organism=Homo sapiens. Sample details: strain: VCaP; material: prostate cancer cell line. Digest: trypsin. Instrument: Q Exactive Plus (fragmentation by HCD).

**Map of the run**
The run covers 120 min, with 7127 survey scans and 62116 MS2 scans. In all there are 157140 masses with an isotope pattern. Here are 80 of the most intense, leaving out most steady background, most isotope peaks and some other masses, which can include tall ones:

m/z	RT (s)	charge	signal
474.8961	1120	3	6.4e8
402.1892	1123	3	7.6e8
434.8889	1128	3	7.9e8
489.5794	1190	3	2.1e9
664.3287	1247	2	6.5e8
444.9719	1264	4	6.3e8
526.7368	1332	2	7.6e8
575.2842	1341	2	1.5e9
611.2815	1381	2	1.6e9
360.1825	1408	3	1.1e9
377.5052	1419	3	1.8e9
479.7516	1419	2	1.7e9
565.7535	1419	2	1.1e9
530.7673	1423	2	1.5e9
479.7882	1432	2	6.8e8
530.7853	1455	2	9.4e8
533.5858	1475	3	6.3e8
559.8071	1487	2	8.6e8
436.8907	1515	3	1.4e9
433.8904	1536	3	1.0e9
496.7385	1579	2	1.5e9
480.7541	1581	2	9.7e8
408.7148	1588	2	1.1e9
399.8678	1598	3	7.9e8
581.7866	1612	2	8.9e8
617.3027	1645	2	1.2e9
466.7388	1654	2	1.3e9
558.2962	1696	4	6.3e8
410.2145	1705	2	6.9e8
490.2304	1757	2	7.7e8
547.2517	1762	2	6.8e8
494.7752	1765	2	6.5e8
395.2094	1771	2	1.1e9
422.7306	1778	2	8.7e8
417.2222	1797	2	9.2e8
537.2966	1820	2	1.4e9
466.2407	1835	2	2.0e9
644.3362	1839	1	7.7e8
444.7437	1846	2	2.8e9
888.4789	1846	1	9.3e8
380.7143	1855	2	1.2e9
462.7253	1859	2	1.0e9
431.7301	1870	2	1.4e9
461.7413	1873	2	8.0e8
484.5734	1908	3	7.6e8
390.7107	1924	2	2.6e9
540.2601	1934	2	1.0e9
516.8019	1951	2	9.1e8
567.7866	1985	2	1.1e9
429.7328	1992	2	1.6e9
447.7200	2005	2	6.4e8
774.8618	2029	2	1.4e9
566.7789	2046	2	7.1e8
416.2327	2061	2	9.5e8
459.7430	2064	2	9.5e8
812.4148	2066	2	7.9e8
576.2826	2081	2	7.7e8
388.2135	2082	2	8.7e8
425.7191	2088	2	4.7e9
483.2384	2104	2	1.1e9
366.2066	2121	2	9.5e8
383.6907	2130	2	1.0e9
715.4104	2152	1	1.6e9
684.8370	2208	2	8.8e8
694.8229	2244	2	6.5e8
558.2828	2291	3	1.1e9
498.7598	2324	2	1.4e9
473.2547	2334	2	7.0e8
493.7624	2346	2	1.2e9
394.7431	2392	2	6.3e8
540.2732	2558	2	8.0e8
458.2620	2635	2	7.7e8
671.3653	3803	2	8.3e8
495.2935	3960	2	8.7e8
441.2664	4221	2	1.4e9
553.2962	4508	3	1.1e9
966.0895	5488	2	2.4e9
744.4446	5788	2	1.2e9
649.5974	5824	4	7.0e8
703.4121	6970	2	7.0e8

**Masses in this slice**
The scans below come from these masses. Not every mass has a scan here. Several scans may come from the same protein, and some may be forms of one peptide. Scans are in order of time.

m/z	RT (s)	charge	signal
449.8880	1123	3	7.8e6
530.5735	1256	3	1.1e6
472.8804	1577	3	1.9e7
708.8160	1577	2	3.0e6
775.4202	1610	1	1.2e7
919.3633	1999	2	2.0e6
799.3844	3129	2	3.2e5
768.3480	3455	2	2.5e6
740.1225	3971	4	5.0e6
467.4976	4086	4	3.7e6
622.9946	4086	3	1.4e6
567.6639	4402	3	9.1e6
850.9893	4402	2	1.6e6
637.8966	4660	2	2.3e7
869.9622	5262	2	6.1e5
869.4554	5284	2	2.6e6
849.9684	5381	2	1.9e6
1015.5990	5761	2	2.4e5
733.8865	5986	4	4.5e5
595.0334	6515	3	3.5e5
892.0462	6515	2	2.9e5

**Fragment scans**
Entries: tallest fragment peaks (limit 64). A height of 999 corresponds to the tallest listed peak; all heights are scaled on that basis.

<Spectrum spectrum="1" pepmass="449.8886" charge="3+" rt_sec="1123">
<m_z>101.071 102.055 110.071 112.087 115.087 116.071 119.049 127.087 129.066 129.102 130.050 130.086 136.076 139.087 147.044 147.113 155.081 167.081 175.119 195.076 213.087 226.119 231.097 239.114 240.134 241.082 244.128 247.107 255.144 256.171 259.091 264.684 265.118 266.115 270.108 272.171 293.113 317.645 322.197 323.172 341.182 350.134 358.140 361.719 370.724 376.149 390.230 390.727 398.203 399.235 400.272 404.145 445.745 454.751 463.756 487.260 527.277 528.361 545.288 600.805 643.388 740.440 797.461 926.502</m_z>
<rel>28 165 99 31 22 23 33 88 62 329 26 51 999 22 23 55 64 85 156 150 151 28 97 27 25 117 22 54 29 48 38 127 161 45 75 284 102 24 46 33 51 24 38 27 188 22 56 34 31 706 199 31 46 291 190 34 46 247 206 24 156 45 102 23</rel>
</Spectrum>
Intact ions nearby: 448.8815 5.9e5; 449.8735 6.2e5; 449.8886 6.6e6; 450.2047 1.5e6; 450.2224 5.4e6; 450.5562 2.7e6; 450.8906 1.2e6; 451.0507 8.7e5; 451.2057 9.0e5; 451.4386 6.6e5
Peaks accounted for: y1 at 175.119 | y2 at 272.171 | y4 at 528.361 | y4^2+ at 264.684 | y5 at 643.388 | y5^2+ at 322.197 | y6 at 740.440 | y6^2+ at 370.724 | y7 at 797.461 | y7^2+ at 399.235 | y8 at 926.502 | y8^2+ at 463.756 | y9^2+ at 545.288 | b2 at 259.091 | y2-17 at 255.144 | y4-17^2+ at 256.171 | y8-18^2+ at 454.751 | y10-18^2+ at 600.805 | b2-18 at 241.082 | b3-18 at 404.145 | a1 at 102.055 | a2 at 231.097 | GP-28 internal at 127.087 | GP internal at 155.081 | PN(+0.98) internal at 213.087 | N(+0.98)K internal at 244.128 | EY-28 internal at 265.118 | GPN(+0.98) internal at 270.108 | EY internal at 293.113 | PN(+0.98)K internal at 341.182 | YEG internal at 350.134 | GPN(+0.98)K internal at 398.203 | imm R-17 at 112.087 | imm Y at 136.076
Hits: {"EEYEGPN(+0.98)KKPR": 0.99}
Source protein: Splicing factor, proline- and glutamine-rich (SFPQ, P23246)

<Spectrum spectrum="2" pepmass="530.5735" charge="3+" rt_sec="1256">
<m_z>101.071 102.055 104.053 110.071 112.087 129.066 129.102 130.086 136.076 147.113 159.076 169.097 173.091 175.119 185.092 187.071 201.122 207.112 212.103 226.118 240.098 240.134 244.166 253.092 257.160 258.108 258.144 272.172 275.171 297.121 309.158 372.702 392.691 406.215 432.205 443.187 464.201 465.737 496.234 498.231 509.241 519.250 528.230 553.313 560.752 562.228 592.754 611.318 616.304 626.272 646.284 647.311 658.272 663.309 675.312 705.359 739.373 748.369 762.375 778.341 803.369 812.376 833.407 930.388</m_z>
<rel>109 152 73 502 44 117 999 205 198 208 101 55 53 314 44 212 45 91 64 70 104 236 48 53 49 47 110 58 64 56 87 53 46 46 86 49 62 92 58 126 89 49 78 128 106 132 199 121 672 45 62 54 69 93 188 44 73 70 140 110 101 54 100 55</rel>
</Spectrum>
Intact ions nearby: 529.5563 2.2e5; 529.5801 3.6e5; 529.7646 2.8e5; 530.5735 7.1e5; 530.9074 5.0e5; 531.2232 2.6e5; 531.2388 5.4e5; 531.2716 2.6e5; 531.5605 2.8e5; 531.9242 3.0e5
Peaks accounted for: y1 at 147.113 | y2 at 275.171 | y3 at 406.215 | y5 at 663.309 | y6 at 778.341 | b4 at 562.228 | b5 at 675.312 | b6 at 812.376 | b7^2+ at 464.201 | b8^2+ at 528.230 | b9^2+ at 592.754 | b10^2+ at 658.272 | y1-18 at 129.102 | y1-17 at 130.086 | y2-18 at 257.160 | y2-17 at 258.144 | y5-17 at 646.284 | b4-64 at 498.231 | b5-64 at 611.318 | b6-64 at 748.369 | parent-64^3+ at 509.241 | imm Q at 101.071 | imm E at 102.055 | imm M at 104.053 | imm H at 110.071 | imm R-17 at 112.087
Hits: {"RM(+15.99)EELHN(+0.98)QEMQK": 0.99}
Source protein: Splicing factor, proline- and glutamine-rich (SFPQ, P23246)

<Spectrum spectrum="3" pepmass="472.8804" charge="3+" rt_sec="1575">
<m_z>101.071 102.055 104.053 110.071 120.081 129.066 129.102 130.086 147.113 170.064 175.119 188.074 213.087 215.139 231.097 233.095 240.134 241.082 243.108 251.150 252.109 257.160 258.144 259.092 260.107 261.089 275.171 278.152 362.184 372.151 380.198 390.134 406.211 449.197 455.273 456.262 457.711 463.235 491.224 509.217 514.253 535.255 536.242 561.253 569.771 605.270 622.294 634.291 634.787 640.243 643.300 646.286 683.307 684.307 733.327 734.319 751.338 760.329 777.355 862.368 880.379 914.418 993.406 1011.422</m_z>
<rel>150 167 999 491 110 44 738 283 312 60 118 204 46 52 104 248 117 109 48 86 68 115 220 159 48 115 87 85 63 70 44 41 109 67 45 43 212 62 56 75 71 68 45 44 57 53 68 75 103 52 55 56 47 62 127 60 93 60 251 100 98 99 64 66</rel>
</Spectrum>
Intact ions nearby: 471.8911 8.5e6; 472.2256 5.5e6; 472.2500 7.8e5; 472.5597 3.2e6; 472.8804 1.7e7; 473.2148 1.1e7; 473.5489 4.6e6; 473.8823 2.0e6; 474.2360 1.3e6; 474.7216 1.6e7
Against scan 2, this peptide measures about 173.08 Da lighter. The peaks in common include that scan's y1, y2 and y3.
Peaks accounted for: y1 at 147.113 | y2 at 275.171 | y3 at 406.211 | y4 at 535.255 | y6 at 777.355 | y7 at 914.418 | y7^2+ at 457.711 | y8^2+ at 514.253 | y10^2+ at 643.300 | b2 at 261.089 | b3 at 390.134 | b8 at 1011.422 | y1-18 at 129.102 | y1-17 at 130.086 | y2-18 at 257.160 | y2-17 at 258.144 | y5-17 at 646.286 | y6-17 at 760.329 | y7-17^2+ at 449.197 | y9-18^2+ at 569.771 | y10-18^2+ at 634.291 | y10-17^2+ at 634.787 | b8-18 at 993.406 | a2 at 233.095 | EE-28 internal at 231.097 | EE-18 internal at 241.082 | NQ internal at 243.108 | LH internal at 251.150 | HN internal at 252.109 | EE internal at 259.092 | MQ internal at 260.107 | NQE internal at 372.151 | imm Q at 101.071 | imm E at 102.055 | imm M at 104.053 | imm H at 110.071
Hits: {"MEELHNQEMQK": 0.99}
Source protein: Splicing factor, proline- and glutamine-rich (SFPQ, P23246)

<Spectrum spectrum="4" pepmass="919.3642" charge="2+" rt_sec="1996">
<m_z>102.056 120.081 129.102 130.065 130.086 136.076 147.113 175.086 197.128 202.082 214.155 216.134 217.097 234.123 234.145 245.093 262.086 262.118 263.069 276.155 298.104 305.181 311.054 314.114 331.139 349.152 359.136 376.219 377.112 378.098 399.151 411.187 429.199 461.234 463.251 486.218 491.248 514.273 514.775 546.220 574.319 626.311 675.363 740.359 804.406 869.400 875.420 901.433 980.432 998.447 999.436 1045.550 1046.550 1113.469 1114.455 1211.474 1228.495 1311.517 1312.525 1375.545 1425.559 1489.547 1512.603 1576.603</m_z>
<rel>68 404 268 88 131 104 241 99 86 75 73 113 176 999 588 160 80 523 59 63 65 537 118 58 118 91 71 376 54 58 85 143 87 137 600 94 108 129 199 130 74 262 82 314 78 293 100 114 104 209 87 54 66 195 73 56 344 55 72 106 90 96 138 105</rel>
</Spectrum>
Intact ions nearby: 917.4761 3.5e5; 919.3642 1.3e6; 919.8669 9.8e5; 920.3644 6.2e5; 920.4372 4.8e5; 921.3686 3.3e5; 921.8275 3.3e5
Peaks accounted for: y1 at 147.113 | y2 at 234.145 | y3 at 305.181 | y4 at 376.219 | y5 at 463.251 | y6 at 626.311 | y7 at 740.359 | y8 at 869.400 | y9 at 998.447 | y10 at 1113.469 | y11 at 1228.495 | y14 at 1576.603 | b2 at 262.118 | b3 at 349.152 | y1-18 at 129.102 | y1-17 at 130.086 | y2-18 at 216.134 | y9-18 at 980.432 | y11-17 at 1211.474 | y14-64 at 1512.603 | b2-17 at 245.093 | b3-18 at 331.139 | a2 at 234.123 | SN internal at 202.082 | NM(+15.99) internal at 262.086 | M(+15.99)D internal at 263.069 | NM(+15.99)D internal at 377.112 | M(+15.99)DD internal at 378.098 | imm E at 102.056 | imm F at 120.081 | imm Y at 136.076
Hits: {"NFSNM(+15.99)DDEENYSAASK": 0.99}
Source protein: Centromere/kinetochore protein zw10 homolog (ZW10, O43264)

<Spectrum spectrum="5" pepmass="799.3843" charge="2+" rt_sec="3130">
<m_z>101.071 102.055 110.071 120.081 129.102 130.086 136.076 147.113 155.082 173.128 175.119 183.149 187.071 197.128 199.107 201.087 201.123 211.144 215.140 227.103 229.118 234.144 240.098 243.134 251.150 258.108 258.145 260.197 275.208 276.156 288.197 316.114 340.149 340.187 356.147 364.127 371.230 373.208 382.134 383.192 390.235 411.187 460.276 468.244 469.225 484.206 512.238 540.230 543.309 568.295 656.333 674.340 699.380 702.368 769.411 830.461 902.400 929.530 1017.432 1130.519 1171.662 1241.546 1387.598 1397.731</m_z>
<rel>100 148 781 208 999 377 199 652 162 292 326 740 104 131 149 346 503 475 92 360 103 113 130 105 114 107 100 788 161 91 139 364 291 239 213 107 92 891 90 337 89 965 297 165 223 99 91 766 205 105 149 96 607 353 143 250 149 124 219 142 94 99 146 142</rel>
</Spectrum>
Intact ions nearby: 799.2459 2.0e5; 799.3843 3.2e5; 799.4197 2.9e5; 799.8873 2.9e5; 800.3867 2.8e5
Peaks accounted for: y1 at 147.113 | y2 at 276.156 | y3 at 373.208 | y5 at 543.309 | y8 at 902.400 | y9 at 1017.432 | y10 at 1130.519 | y12 at 1387.598 | b2 at 211.144 | b3 at 340.187 | b4 at 468.244 | y1-18 at 129.102 | y1-17 at 130.086 | y2-18 at 258.145 | y11-17 at 1241.546 | a2 at 183.149 | DGLP internal at 383.192 | imm Q at 101.071 | imm E at 102.055
Hits: {"PLEQLDDEDGLPEK": 0.99}
Source protein: Splicing factor, proline- and glutamine-rich (SFPQ, P23246)

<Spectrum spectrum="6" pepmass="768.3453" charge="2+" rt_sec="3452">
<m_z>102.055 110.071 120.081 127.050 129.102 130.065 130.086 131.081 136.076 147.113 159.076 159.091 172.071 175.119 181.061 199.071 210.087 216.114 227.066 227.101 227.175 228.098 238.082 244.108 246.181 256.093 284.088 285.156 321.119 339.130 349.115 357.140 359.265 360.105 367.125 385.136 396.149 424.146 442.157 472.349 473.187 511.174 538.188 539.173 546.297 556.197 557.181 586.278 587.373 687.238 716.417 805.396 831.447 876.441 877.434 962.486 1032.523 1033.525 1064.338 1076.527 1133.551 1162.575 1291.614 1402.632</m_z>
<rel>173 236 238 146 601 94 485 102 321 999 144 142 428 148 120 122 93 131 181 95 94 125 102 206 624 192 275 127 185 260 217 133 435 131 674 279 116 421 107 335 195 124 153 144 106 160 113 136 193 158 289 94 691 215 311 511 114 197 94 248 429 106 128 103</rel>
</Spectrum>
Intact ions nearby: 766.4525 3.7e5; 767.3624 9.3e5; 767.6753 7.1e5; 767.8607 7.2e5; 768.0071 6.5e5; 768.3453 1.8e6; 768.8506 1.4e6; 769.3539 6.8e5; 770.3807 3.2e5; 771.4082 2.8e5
Peaks accounted for: y1 at 147.113 | y2 at 246.181 | y3 at 359.265 | y4 at 472.349 | y5 at 587.373 | y6 at 716.417 | y7 at 831.447 | y8 at 962.486 | y9 at 1076.527 | y10 at 1133.551 | y12 at 1291.614 | b10 at 1064.338 | y1-18 at 129.102 | y1-17 at 130.086 | b2-18 at 227.066 | b3-18 at 284.088 | b4-18 at 385.136 | b5-18 at 442.157 | b6-18 at 556.197 | b6-17 at 557.181 | b7-18 at 687.238 | a1 at 102.055 | GT-28 internal at 131.081 | GT internal at 159.076 | GN internal at 172.071 | LL internal at 227.175 | DED internal at 360.105 | DEDL internal at 473.187
Hits: {"EN(+0.98)GTGNMDEDLLVK": 0.95}
Source protein: Condensin-2 complex subunit D3 (NCAPD3, P42695)

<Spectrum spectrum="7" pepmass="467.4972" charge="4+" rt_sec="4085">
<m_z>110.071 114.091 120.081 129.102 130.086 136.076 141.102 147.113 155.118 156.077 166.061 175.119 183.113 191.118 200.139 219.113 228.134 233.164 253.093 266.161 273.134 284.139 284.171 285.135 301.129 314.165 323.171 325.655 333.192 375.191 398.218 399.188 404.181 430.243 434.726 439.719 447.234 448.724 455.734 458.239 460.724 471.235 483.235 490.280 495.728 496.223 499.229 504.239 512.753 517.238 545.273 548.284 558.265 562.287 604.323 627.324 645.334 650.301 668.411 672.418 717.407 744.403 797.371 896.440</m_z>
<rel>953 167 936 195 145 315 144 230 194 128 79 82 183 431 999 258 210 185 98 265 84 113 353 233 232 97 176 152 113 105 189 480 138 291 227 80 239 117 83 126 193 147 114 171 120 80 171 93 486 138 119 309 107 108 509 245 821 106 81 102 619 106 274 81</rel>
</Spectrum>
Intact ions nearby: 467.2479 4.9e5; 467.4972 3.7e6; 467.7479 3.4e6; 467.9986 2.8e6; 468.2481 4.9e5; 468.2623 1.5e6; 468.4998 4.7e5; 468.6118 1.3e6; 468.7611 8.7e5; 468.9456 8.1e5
Peaks accounted for: y1 at 147.113 | y2 at 284.171 | y3 at 447.234 | y4 at 548.284 | y5 at 645.334 | y5^2+ at 323.171 | y6 at 744.403 | b2 at 228.134 | b8^2+ at 512.753 | b9^2+ at 562.287 | b9^3+ at 375.191 | y1-18 at 129.102 | y1-17 at 130.086 | y2-18 at 266.161 | y5-18 at 627.324 | y5-18^2+ at 314.165 | y8-17^2+ at 471.235 | b8-17^2+ at 504.239 | a2 at 200.139 | HD internal at 253.093 | YH-28 internal at 273.134 | FH internal at 285.135 | YH internal at 301.129 | IFH internal at 398.218 | FHDV internal at 499.229 | imm H at 110.071 | imm F at 120.081 | imm Y at 136.076
Hits: {"NIFHLFHDVVPTYHK": 0.99}
Source protein: Centromere/kinetochore protein zw10 homolog (ZW10, O43264)

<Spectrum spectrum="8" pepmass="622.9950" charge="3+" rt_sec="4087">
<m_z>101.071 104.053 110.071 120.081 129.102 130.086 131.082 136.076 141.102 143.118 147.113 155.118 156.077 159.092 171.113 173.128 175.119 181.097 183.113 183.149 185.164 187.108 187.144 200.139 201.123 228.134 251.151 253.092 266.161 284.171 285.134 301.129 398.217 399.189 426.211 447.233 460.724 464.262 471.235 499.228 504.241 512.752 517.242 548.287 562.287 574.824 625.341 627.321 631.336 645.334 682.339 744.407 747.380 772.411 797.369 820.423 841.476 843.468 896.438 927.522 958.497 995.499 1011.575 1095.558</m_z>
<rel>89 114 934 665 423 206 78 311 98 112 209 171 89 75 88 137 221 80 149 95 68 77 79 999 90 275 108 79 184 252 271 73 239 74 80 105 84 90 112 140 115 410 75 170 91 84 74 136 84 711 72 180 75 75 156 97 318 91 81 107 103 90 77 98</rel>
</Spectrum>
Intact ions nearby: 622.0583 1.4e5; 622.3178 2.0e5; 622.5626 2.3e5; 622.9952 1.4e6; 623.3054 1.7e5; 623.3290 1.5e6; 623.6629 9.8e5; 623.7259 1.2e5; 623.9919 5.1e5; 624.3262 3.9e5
The same neutral mass as scan 7, in a different charge state and at about the same time. The peaks in common include that scan's b8^2+, b9^2+, y1, y2, y3, y4, y5 and y6.
Peaks accounted for: y1 at 147.113 | y2 at 284.171 | y3 at 447.233 | y4 at 548.287 | y5 at 645.334 | y6 at 744.407 | y7 at 843.468 | y8 at 958.497 | y9 at 1095.558 | y13^2+ at 820.423 | b2 at 228.134 | b5 at 625.341 | b6 at 772.411 | b8^2+ at 512.752 | b9^2+ at 562.287 | y1-18 at 129.102 | y1-17 at 130.086 | y2-18 at 266.161 | y5-18 at 627.321 | y8-17^2+ at 471.235 | b8-17^2+ at 504.241 | a2 at 200.139 | HL internal at 251.151 | HD internal at 253.092 | FH internal at 285.134 | YH internal at 301.129 | IFH internal at 398.217 | FHDV internal at 499.228 | imm H at 110.071 | imm F at 120.081 | imm Y at 136.076
Hits: {"NIFHLFHDVVPTYHK": 0.99}
Source protein: Centromere/kinetochore protein zw10 homolog (ZW10, O43264)

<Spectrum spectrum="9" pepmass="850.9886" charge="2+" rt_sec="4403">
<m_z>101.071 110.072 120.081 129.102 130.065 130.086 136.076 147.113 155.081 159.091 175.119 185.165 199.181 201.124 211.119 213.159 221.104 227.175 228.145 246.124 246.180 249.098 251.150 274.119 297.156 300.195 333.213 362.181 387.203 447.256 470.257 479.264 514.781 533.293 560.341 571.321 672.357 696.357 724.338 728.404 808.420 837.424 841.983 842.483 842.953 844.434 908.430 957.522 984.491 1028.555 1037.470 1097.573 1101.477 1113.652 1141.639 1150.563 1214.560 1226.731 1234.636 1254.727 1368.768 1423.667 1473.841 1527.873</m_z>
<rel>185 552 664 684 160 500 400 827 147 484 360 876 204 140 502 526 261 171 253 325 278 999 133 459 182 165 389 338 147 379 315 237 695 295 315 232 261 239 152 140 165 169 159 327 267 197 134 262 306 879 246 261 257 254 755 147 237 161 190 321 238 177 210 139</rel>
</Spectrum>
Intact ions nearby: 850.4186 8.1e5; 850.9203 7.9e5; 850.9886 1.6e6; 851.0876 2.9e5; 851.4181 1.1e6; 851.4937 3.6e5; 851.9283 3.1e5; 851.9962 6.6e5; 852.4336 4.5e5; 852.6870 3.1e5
Peaks accounted for: y1 at 147.113 | y2 at 246.180 | y3 at 333.213 | y4 at 447.256 | y5 at 560.341 | y14 at 1473.841 | b2 at 228.145 | b8 at 844.434 | b9 at 957.522 | b9^2+ at 479.264 | b10 at 1028.555 | b10^2+ at 514.781 | b11 at 1141.639 | b11^2+ at 571.321 | b12 at 1254.727 | b13 at 1368.768 | b14^2+ at 728.404 | y1-18 at 129.102 | y1-17 at 130.086 | b2-17 at 211.119 | b9-18^2+ at 470.257 | a11 at 1113.652 | a12 at 1226.731 | parent-18^2+ at 841.983 | parent-17^2+ at 842.483
Hits: {"ARPMSLSTIAILNSVK": 0.99}
Source protein: Condensin-2 complex subunit D3 (NCAPD3, P42695)
Another precursor seems to contribute: IVSWLEM(+15.99)EYGLSEK/2 at m/z 850.42, with b2 at 213.159 | y5 at 533.293 | y6 at 696.357 | y9 at 1101.477 | y10 at 1214.560

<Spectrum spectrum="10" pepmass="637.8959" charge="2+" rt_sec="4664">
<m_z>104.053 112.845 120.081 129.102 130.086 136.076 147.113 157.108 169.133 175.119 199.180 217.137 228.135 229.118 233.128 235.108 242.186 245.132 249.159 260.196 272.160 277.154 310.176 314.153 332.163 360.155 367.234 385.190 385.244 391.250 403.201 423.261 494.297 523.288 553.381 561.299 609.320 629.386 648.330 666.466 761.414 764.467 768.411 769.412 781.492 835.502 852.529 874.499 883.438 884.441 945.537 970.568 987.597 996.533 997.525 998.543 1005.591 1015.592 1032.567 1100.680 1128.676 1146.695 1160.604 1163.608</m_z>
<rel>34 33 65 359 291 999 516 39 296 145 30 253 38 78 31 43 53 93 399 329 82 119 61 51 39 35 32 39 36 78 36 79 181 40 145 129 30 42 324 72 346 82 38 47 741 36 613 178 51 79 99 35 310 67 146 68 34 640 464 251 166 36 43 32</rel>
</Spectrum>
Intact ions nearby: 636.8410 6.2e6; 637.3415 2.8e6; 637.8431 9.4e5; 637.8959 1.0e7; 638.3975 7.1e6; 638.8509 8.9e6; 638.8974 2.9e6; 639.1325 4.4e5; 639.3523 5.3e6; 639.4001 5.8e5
Peaks accounted for: y1 at 147.113 | y2 at 260.196 | y3 at 423.261 | y4 at 494.297 | y5 at 609.320 | y9 at 1005.591 | b5 at 553.381 | b6 at 666.466 | b7 at 781.492 | b7^2+ at 391.250 | b8 at 852.529 | b9 at 1015.592 | b10 at 1128.676 | y1-18 at 129.102 | y1-17 at 130.086 | y2-18 at 242.186 | y8-18 at 874.499 | y10-18 at 1100.680 | b7-17 at 764.467 | a9 at 987.597 | parent-17^2+ at 629.386 | LD internal at 229.118 | AY internal at 235.108 | YL-28 internal at 249.159 | YL internal at 277.154 | imm Y at 136.076
Hits: {"RILGLLDAYLK": 0.99}
Source protein: Elongation factor 1-gamma (EEF1G, P26641)
Another precursor seems to contribute: LMSALLSGLTDR/2 at m/z 638.85, with y1 at 175.119 | b2 at 245.132 | b3 at 332.163 | b4 at 403.201 | y5 at 561.299 | y6 at 648.330 | y7 at 761.414 | y9 at 945.537 | y10 at 1032.567 | y11 at 1163.608

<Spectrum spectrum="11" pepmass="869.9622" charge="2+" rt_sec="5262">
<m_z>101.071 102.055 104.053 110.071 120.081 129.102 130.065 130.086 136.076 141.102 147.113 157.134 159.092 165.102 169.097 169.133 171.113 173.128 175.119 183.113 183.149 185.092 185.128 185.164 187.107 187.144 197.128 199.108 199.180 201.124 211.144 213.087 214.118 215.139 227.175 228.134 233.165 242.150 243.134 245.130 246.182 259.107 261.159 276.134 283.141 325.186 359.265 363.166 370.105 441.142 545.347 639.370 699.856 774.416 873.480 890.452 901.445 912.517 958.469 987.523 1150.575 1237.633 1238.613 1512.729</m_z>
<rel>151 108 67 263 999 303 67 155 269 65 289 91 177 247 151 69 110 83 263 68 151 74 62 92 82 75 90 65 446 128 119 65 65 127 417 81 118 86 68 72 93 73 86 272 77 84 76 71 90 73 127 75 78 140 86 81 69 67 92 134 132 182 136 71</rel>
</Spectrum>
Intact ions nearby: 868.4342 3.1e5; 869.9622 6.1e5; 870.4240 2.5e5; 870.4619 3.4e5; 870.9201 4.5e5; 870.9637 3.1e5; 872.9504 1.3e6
Peaks accounted for: y1 at 147.113 | y2 at 246.182 | y3 at 359.265 | y4 at 545.347 | y6 at 774.416 | y7 at 873.480 | y8 at 987.523 | y9 at 1150.575 | y10 at 1237.633 | y12 at 1512.729 | b2 at 227.175 | y1-18 at 129.102 | y1-17 at 130.086 | a2 at 199.180 | NV internal at 214.118 | LF-28 internal at 233.165 | LF internal at 261.159 | FQ internal at 276.134 | FQS internal at 363.166 | imm Q at 101.071 | imm F at 120.081 | imm Y at 136.076 | imm W at 159.092
Hits: {"LLFQSYNVNDWLVK": 0.99}
Source protein: Nuclear receptor coactivator 4 (NCOA4, Q13772)

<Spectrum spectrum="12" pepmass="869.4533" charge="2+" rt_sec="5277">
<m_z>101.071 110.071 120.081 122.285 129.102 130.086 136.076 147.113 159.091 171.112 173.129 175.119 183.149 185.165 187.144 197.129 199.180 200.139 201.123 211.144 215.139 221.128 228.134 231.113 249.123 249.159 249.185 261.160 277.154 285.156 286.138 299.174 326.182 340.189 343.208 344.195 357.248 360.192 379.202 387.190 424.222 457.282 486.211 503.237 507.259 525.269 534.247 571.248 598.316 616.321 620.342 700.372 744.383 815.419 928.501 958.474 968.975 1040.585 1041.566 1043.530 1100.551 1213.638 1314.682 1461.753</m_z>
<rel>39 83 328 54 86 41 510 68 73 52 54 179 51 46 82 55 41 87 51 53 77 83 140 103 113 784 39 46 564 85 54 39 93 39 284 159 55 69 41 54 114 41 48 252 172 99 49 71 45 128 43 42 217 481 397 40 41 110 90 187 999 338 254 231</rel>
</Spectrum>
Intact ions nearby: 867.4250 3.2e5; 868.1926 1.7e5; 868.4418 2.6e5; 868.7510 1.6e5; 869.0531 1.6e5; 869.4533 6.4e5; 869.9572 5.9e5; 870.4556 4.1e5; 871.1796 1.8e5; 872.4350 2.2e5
Peaks accounted for: y1 at 175.119 | y3 at 343.208 | y4 at 503.237 | y5 at 616.321 | y6 at 744.383 | y7 at 815.419 | y8 at 928.501 | y9 at 1043.530 | y10 at 1100.551 | y11 at 1213.638 | y12 at 1314.682 | y13 at 1461.753 | b2 at 277.154 | b3 at 424.222 | b4 at 525.269 | y3-17 at 326.182 | y4-17 at 486.211 | y11-18^2+ at 598.316 | b4-18 at 507.259 | b5-18 at 620.342 | a2 at 249.159 | LG internal at 171.112 | TL-28 internal at 187.144 | TL-18 internal at 197.129 | TL internal at 215.139 | FT-28 internal at 221.128 | FT-18 internal at 231.113 | FT internal at 249.123 | IF internal at 261.160 | LGD internal at 286.138 | TLGD internal at 387.190 | imm Q at 101.071 | imm F at 120.081 | imm Y at 136.076
Hits: {"YIFTLGDIAQLC(+57.02)PAR": 0.99}
Source protein: Condensin-2 complex subunit D3 (NCAPD3, P42695)

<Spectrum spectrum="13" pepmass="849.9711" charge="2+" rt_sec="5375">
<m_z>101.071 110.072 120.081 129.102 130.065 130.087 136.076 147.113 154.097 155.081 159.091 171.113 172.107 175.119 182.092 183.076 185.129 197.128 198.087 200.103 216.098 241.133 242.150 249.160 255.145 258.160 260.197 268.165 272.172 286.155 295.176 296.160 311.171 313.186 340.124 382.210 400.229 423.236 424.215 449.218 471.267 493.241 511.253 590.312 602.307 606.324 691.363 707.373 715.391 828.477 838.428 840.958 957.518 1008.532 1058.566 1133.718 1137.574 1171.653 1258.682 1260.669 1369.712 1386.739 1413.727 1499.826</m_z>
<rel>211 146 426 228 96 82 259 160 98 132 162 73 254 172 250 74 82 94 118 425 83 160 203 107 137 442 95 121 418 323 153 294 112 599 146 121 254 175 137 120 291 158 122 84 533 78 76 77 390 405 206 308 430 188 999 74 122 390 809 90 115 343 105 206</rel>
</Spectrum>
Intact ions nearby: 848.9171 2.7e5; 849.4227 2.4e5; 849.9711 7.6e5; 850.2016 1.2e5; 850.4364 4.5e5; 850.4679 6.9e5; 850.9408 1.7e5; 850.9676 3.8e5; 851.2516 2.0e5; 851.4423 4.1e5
Peaks accounted for: y1 at 175.119 | y2 at 272.172 | y3 at 400.229 | y4 at 471.267 | y5 at 602.307 | y6 at 715.391 | y7 at 828.477 | y8 at 957.518 | y9 at 1058.566 | y10 at 1171.653 | y11 at 1258.682 | y12 at 1386.739 | y13 at 1499.826 | b2 at 200.103 | b3 at 313.186 | y2-17 at 255.145 | y12-17 at 1369.712 | b2-18 at 182.092 | b2-17 at 183.076 | b3-18 at 295.176 | b3-17 at 296.160 | b4-18 at 423.236 | b4-17 at 424.215 | b5-17 at 511.253 | a1 at 101.071 | a2 at 172.107 | parent-18^2+ at 840.958 | AL internal at 185.129 | QS-18 internal at 198.087 | QS internal at 216.098 | LQ internal at 242.150
Hits: {"QALQSLTELLMAQPR": 0.90}
Source protein: Condensin-2 complex subunit D3 (NCAPD3, P42695)
Another precursor seems to contribute: WVYLEGIFTGSADIK/2 at m/z 849.94, with y1 at 147.113 | y2 at 260.197 | b2 at 286.155 | b3 at 449.218 | y6 at 590.312 | y7 at 691.363 | y8 at 838.428 | y10 at 1008.532 | y11 at 1137.574 | y13 at 1413.727

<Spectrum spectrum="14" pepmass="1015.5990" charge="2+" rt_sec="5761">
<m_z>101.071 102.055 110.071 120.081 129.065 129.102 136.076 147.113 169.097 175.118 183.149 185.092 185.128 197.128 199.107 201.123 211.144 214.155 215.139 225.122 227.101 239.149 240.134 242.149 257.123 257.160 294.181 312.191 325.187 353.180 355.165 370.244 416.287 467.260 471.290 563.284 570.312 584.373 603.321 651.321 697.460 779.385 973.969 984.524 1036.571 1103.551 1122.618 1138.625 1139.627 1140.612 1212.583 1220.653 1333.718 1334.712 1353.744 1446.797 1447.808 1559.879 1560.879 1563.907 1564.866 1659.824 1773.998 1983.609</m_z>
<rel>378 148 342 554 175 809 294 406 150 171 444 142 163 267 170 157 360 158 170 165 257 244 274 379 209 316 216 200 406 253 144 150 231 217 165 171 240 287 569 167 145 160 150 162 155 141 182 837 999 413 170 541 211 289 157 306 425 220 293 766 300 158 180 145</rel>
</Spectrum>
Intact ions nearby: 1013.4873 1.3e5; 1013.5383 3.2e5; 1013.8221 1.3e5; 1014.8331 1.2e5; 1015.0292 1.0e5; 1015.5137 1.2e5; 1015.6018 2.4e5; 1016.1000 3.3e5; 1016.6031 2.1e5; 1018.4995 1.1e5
Peaks accounted for: y1 at 147.113 | y5 at 651.321 | y6 at 779.385 | y10 at 1220.653 | y11 at 1333.718 | y12 at 1446.797 | y13 at 1559.879 | y15 at 1773.998 | b2 at 257.160 | b4 at 471.290 | b5 at 584.373 | b6 at 697.460 | y1-18 at 129.102 | b2-18 at 239.149 | b2-17 at 240.134 | imm Q at 101.071 | imm E at 102.055 | imm F at 120.081 | y11 13C at 1334.712 | y12 13C at 1447.808 | y13 13C at 1560.879
Hits: {"KQTLILLTNLLQEEFVK": 0.90}
Source protein: Condensin-2 complex subunit D3 (NCAPD3, P42695)
Another precursor seems to contribute: AGQPLPLTLPPELVPPSFR/2 at m/z 1015.08, with b2 at 129.065 | y1 at 175.118 | b3 at 257.123 | b5 at 467.260 | y5 at 603.321 | y10 at 1138.625

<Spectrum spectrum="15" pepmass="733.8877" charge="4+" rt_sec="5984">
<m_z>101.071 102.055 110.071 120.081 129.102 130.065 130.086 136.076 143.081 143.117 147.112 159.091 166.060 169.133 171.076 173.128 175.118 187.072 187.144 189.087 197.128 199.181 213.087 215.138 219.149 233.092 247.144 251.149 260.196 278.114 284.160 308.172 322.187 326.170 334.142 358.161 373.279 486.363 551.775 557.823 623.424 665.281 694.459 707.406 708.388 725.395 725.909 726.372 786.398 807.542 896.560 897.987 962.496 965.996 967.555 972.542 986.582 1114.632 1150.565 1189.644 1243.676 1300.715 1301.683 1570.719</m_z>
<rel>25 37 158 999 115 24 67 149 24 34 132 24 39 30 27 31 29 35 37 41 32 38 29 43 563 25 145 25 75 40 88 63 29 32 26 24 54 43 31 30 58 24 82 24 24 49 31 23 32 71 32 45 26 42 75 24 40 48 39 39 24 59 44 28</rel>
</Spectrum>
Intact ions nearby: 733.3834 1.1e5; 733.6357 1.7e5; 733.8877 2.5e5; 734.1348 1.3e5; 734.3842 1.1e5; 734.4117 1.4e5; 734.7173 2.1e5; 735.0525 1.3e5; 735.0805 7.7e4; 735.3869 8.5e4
Peaks accounted for: y1 at 147.112 | y2 at 260.196 | y3 at 373.279 | y3^2+ at 187.144 | y4 at 486.363 | y5 at 623.424 | y6 at 694.459 | y7 at 807.542 | y9 at 1114.632 | y9^2+ at 557.823 | y10 at 1243.676 | y11 at 1300.715 | y17^2+ at 965.996 | b2 at 247.144 | y1-18 at 129.102 | y1-17 at 130.086 | a2 at 219.149 | ST-18 internal at 171.076 | GE internal at 187.072 | ST internal at 189.087 | TL-18 internal at 197.128 | PD internal at 213.087 | TL internal at 215.138 | HL internal at 251.149 | LAH internal at 322.187 | PDI internal at 326.170 | imm E at 102.055 | imm H at 110.071 | imm F at 120.081
Hits: {"FVSTLIDSHPDIASFGEFC(+57.02)LAHLLLK isolated at M+2": 0.90}
Source protein: Condensin-2 complex subunit D3 (NCAPD3, P42695)

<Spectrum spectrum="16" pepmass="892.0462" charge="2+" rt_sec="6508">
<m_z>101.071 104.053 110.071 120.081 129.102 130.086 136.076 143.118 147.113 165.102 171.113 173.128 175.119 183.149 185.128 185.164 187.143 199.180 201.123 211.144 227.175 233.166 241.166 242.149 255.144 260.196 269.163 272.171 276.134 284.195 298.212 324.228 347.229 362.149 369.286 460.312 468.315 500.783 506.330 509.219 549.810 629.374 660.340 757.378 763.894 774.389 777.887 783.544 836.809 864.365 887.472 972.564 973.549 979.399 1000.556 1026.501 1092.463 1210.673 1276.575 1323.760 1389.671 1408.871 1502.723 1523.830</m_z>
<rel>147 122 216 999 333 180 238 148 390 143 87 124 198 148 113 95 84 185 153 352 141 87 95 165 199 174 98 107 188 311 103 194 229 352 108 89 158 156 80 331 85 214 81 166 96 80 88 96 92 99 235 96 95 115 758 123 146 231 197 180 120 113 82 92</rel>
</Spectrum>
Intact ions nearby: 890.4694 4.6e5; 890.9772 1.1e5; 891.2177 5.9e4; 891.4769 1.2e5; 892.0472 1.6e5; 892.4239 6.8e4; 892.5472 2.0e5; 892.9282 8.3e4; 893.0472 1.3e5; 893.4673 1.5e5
Peaks accounted for: y1 at 147.113 | y2 at 260.196 | y3 at 347.229 | y4 at 460.312 | b5 at 660.340 | b6 at 774.389 | b7 at 887.472 | b8 at 1000.556 | b8^2+ at 500.783 | y1-18 at 129.102 | y1-17 at 130.086 | a8 at 972.564 | IIP internal at 324.228 | imm F at 120.081
Hits: {"RNFIENIIPIIISLK": 0.99}
Source protein: Condensin-2 complex subunit D3 (NCAPD3, P42695)

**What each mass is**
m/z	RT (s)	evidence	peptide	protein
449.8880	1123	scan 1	EEYEGPN(+0.98)KKPR	SFPQ
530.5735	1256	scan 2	RM(+15.99)EELHN(+0.98)QEMQK	SFPQ
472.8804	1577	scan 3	MEELHNQEMQK	SFPQ
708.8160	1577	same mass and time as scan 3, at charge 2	MEELHNQEMQK	SFPQ
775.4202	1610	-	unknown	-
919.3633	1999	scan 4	NFSNM(+15.99)DDEENYSAASK	ZW10
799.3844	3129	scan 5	PLEQLDDEDGLPEK	SFPQ
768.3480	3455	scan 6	EN(+0.98)GTGNMDEDLLVK	NCAPD3
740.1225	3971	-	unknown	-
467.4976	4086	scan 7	NIFHLFHDVVPTYHK	ZW10
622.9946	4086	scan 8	NIFHLFHDVVPTYHK	ZW10
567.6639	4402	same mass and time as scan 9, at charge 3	ARPMSLSTIAILNSVK	NCAPD3
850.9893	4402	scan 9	ARPMSLSTIAILNSVK	NCAPD3
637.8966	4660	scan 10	RILGLLDAYLK	EEF1G
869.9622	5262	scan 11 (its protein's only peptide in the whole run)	LLFQSYNVNDWLVK	NCOA4 (rests on one peptide)
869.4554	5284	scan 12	YIFTLGDIAQLC(+57.02)PAR	NCAPD3
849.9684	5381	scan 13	QALQSLTELLMAQPR	NCAPD3
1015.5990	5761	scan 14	KQTLILLTNLLQEEFVK	NCAPD3
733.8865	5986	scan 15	FVSTLIDSHPDIASFGEFC(+57.02)LAHLLLK isolated at M+2	NCAPD3
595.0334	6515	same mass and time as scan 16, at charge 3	RNFIENIIPIIISLK	NCAPD3
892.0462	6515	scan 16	RNFIENIIPIIISLK	NCAPD3

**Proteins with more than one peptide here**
- Scans 1, 2, 3 and 5: 4 peptides of Splicing factor, proline- and glutamine-rich (SFPQ, P23246). These scans cover residues 449-462, 548-559 and 696-706 of its 707 residues.
- Scans 4, 7 and 8: 2 peptides of Centromere/kinetochore protein zw10 homolog (ZW10, O43264). These scans cover residues 514-528 and 609-624 of its 779 residues.
- Scans 6, 9, 12, 13, 14, 15 and 16: 7 peptides of Condensin-2 complex subunit D3 (NCAPD3, P42695). These scans cover residues 598-612, 842-870, 996-1012, 1021-1046, 1195-1209 and 1344-1359 of its 1498 residues.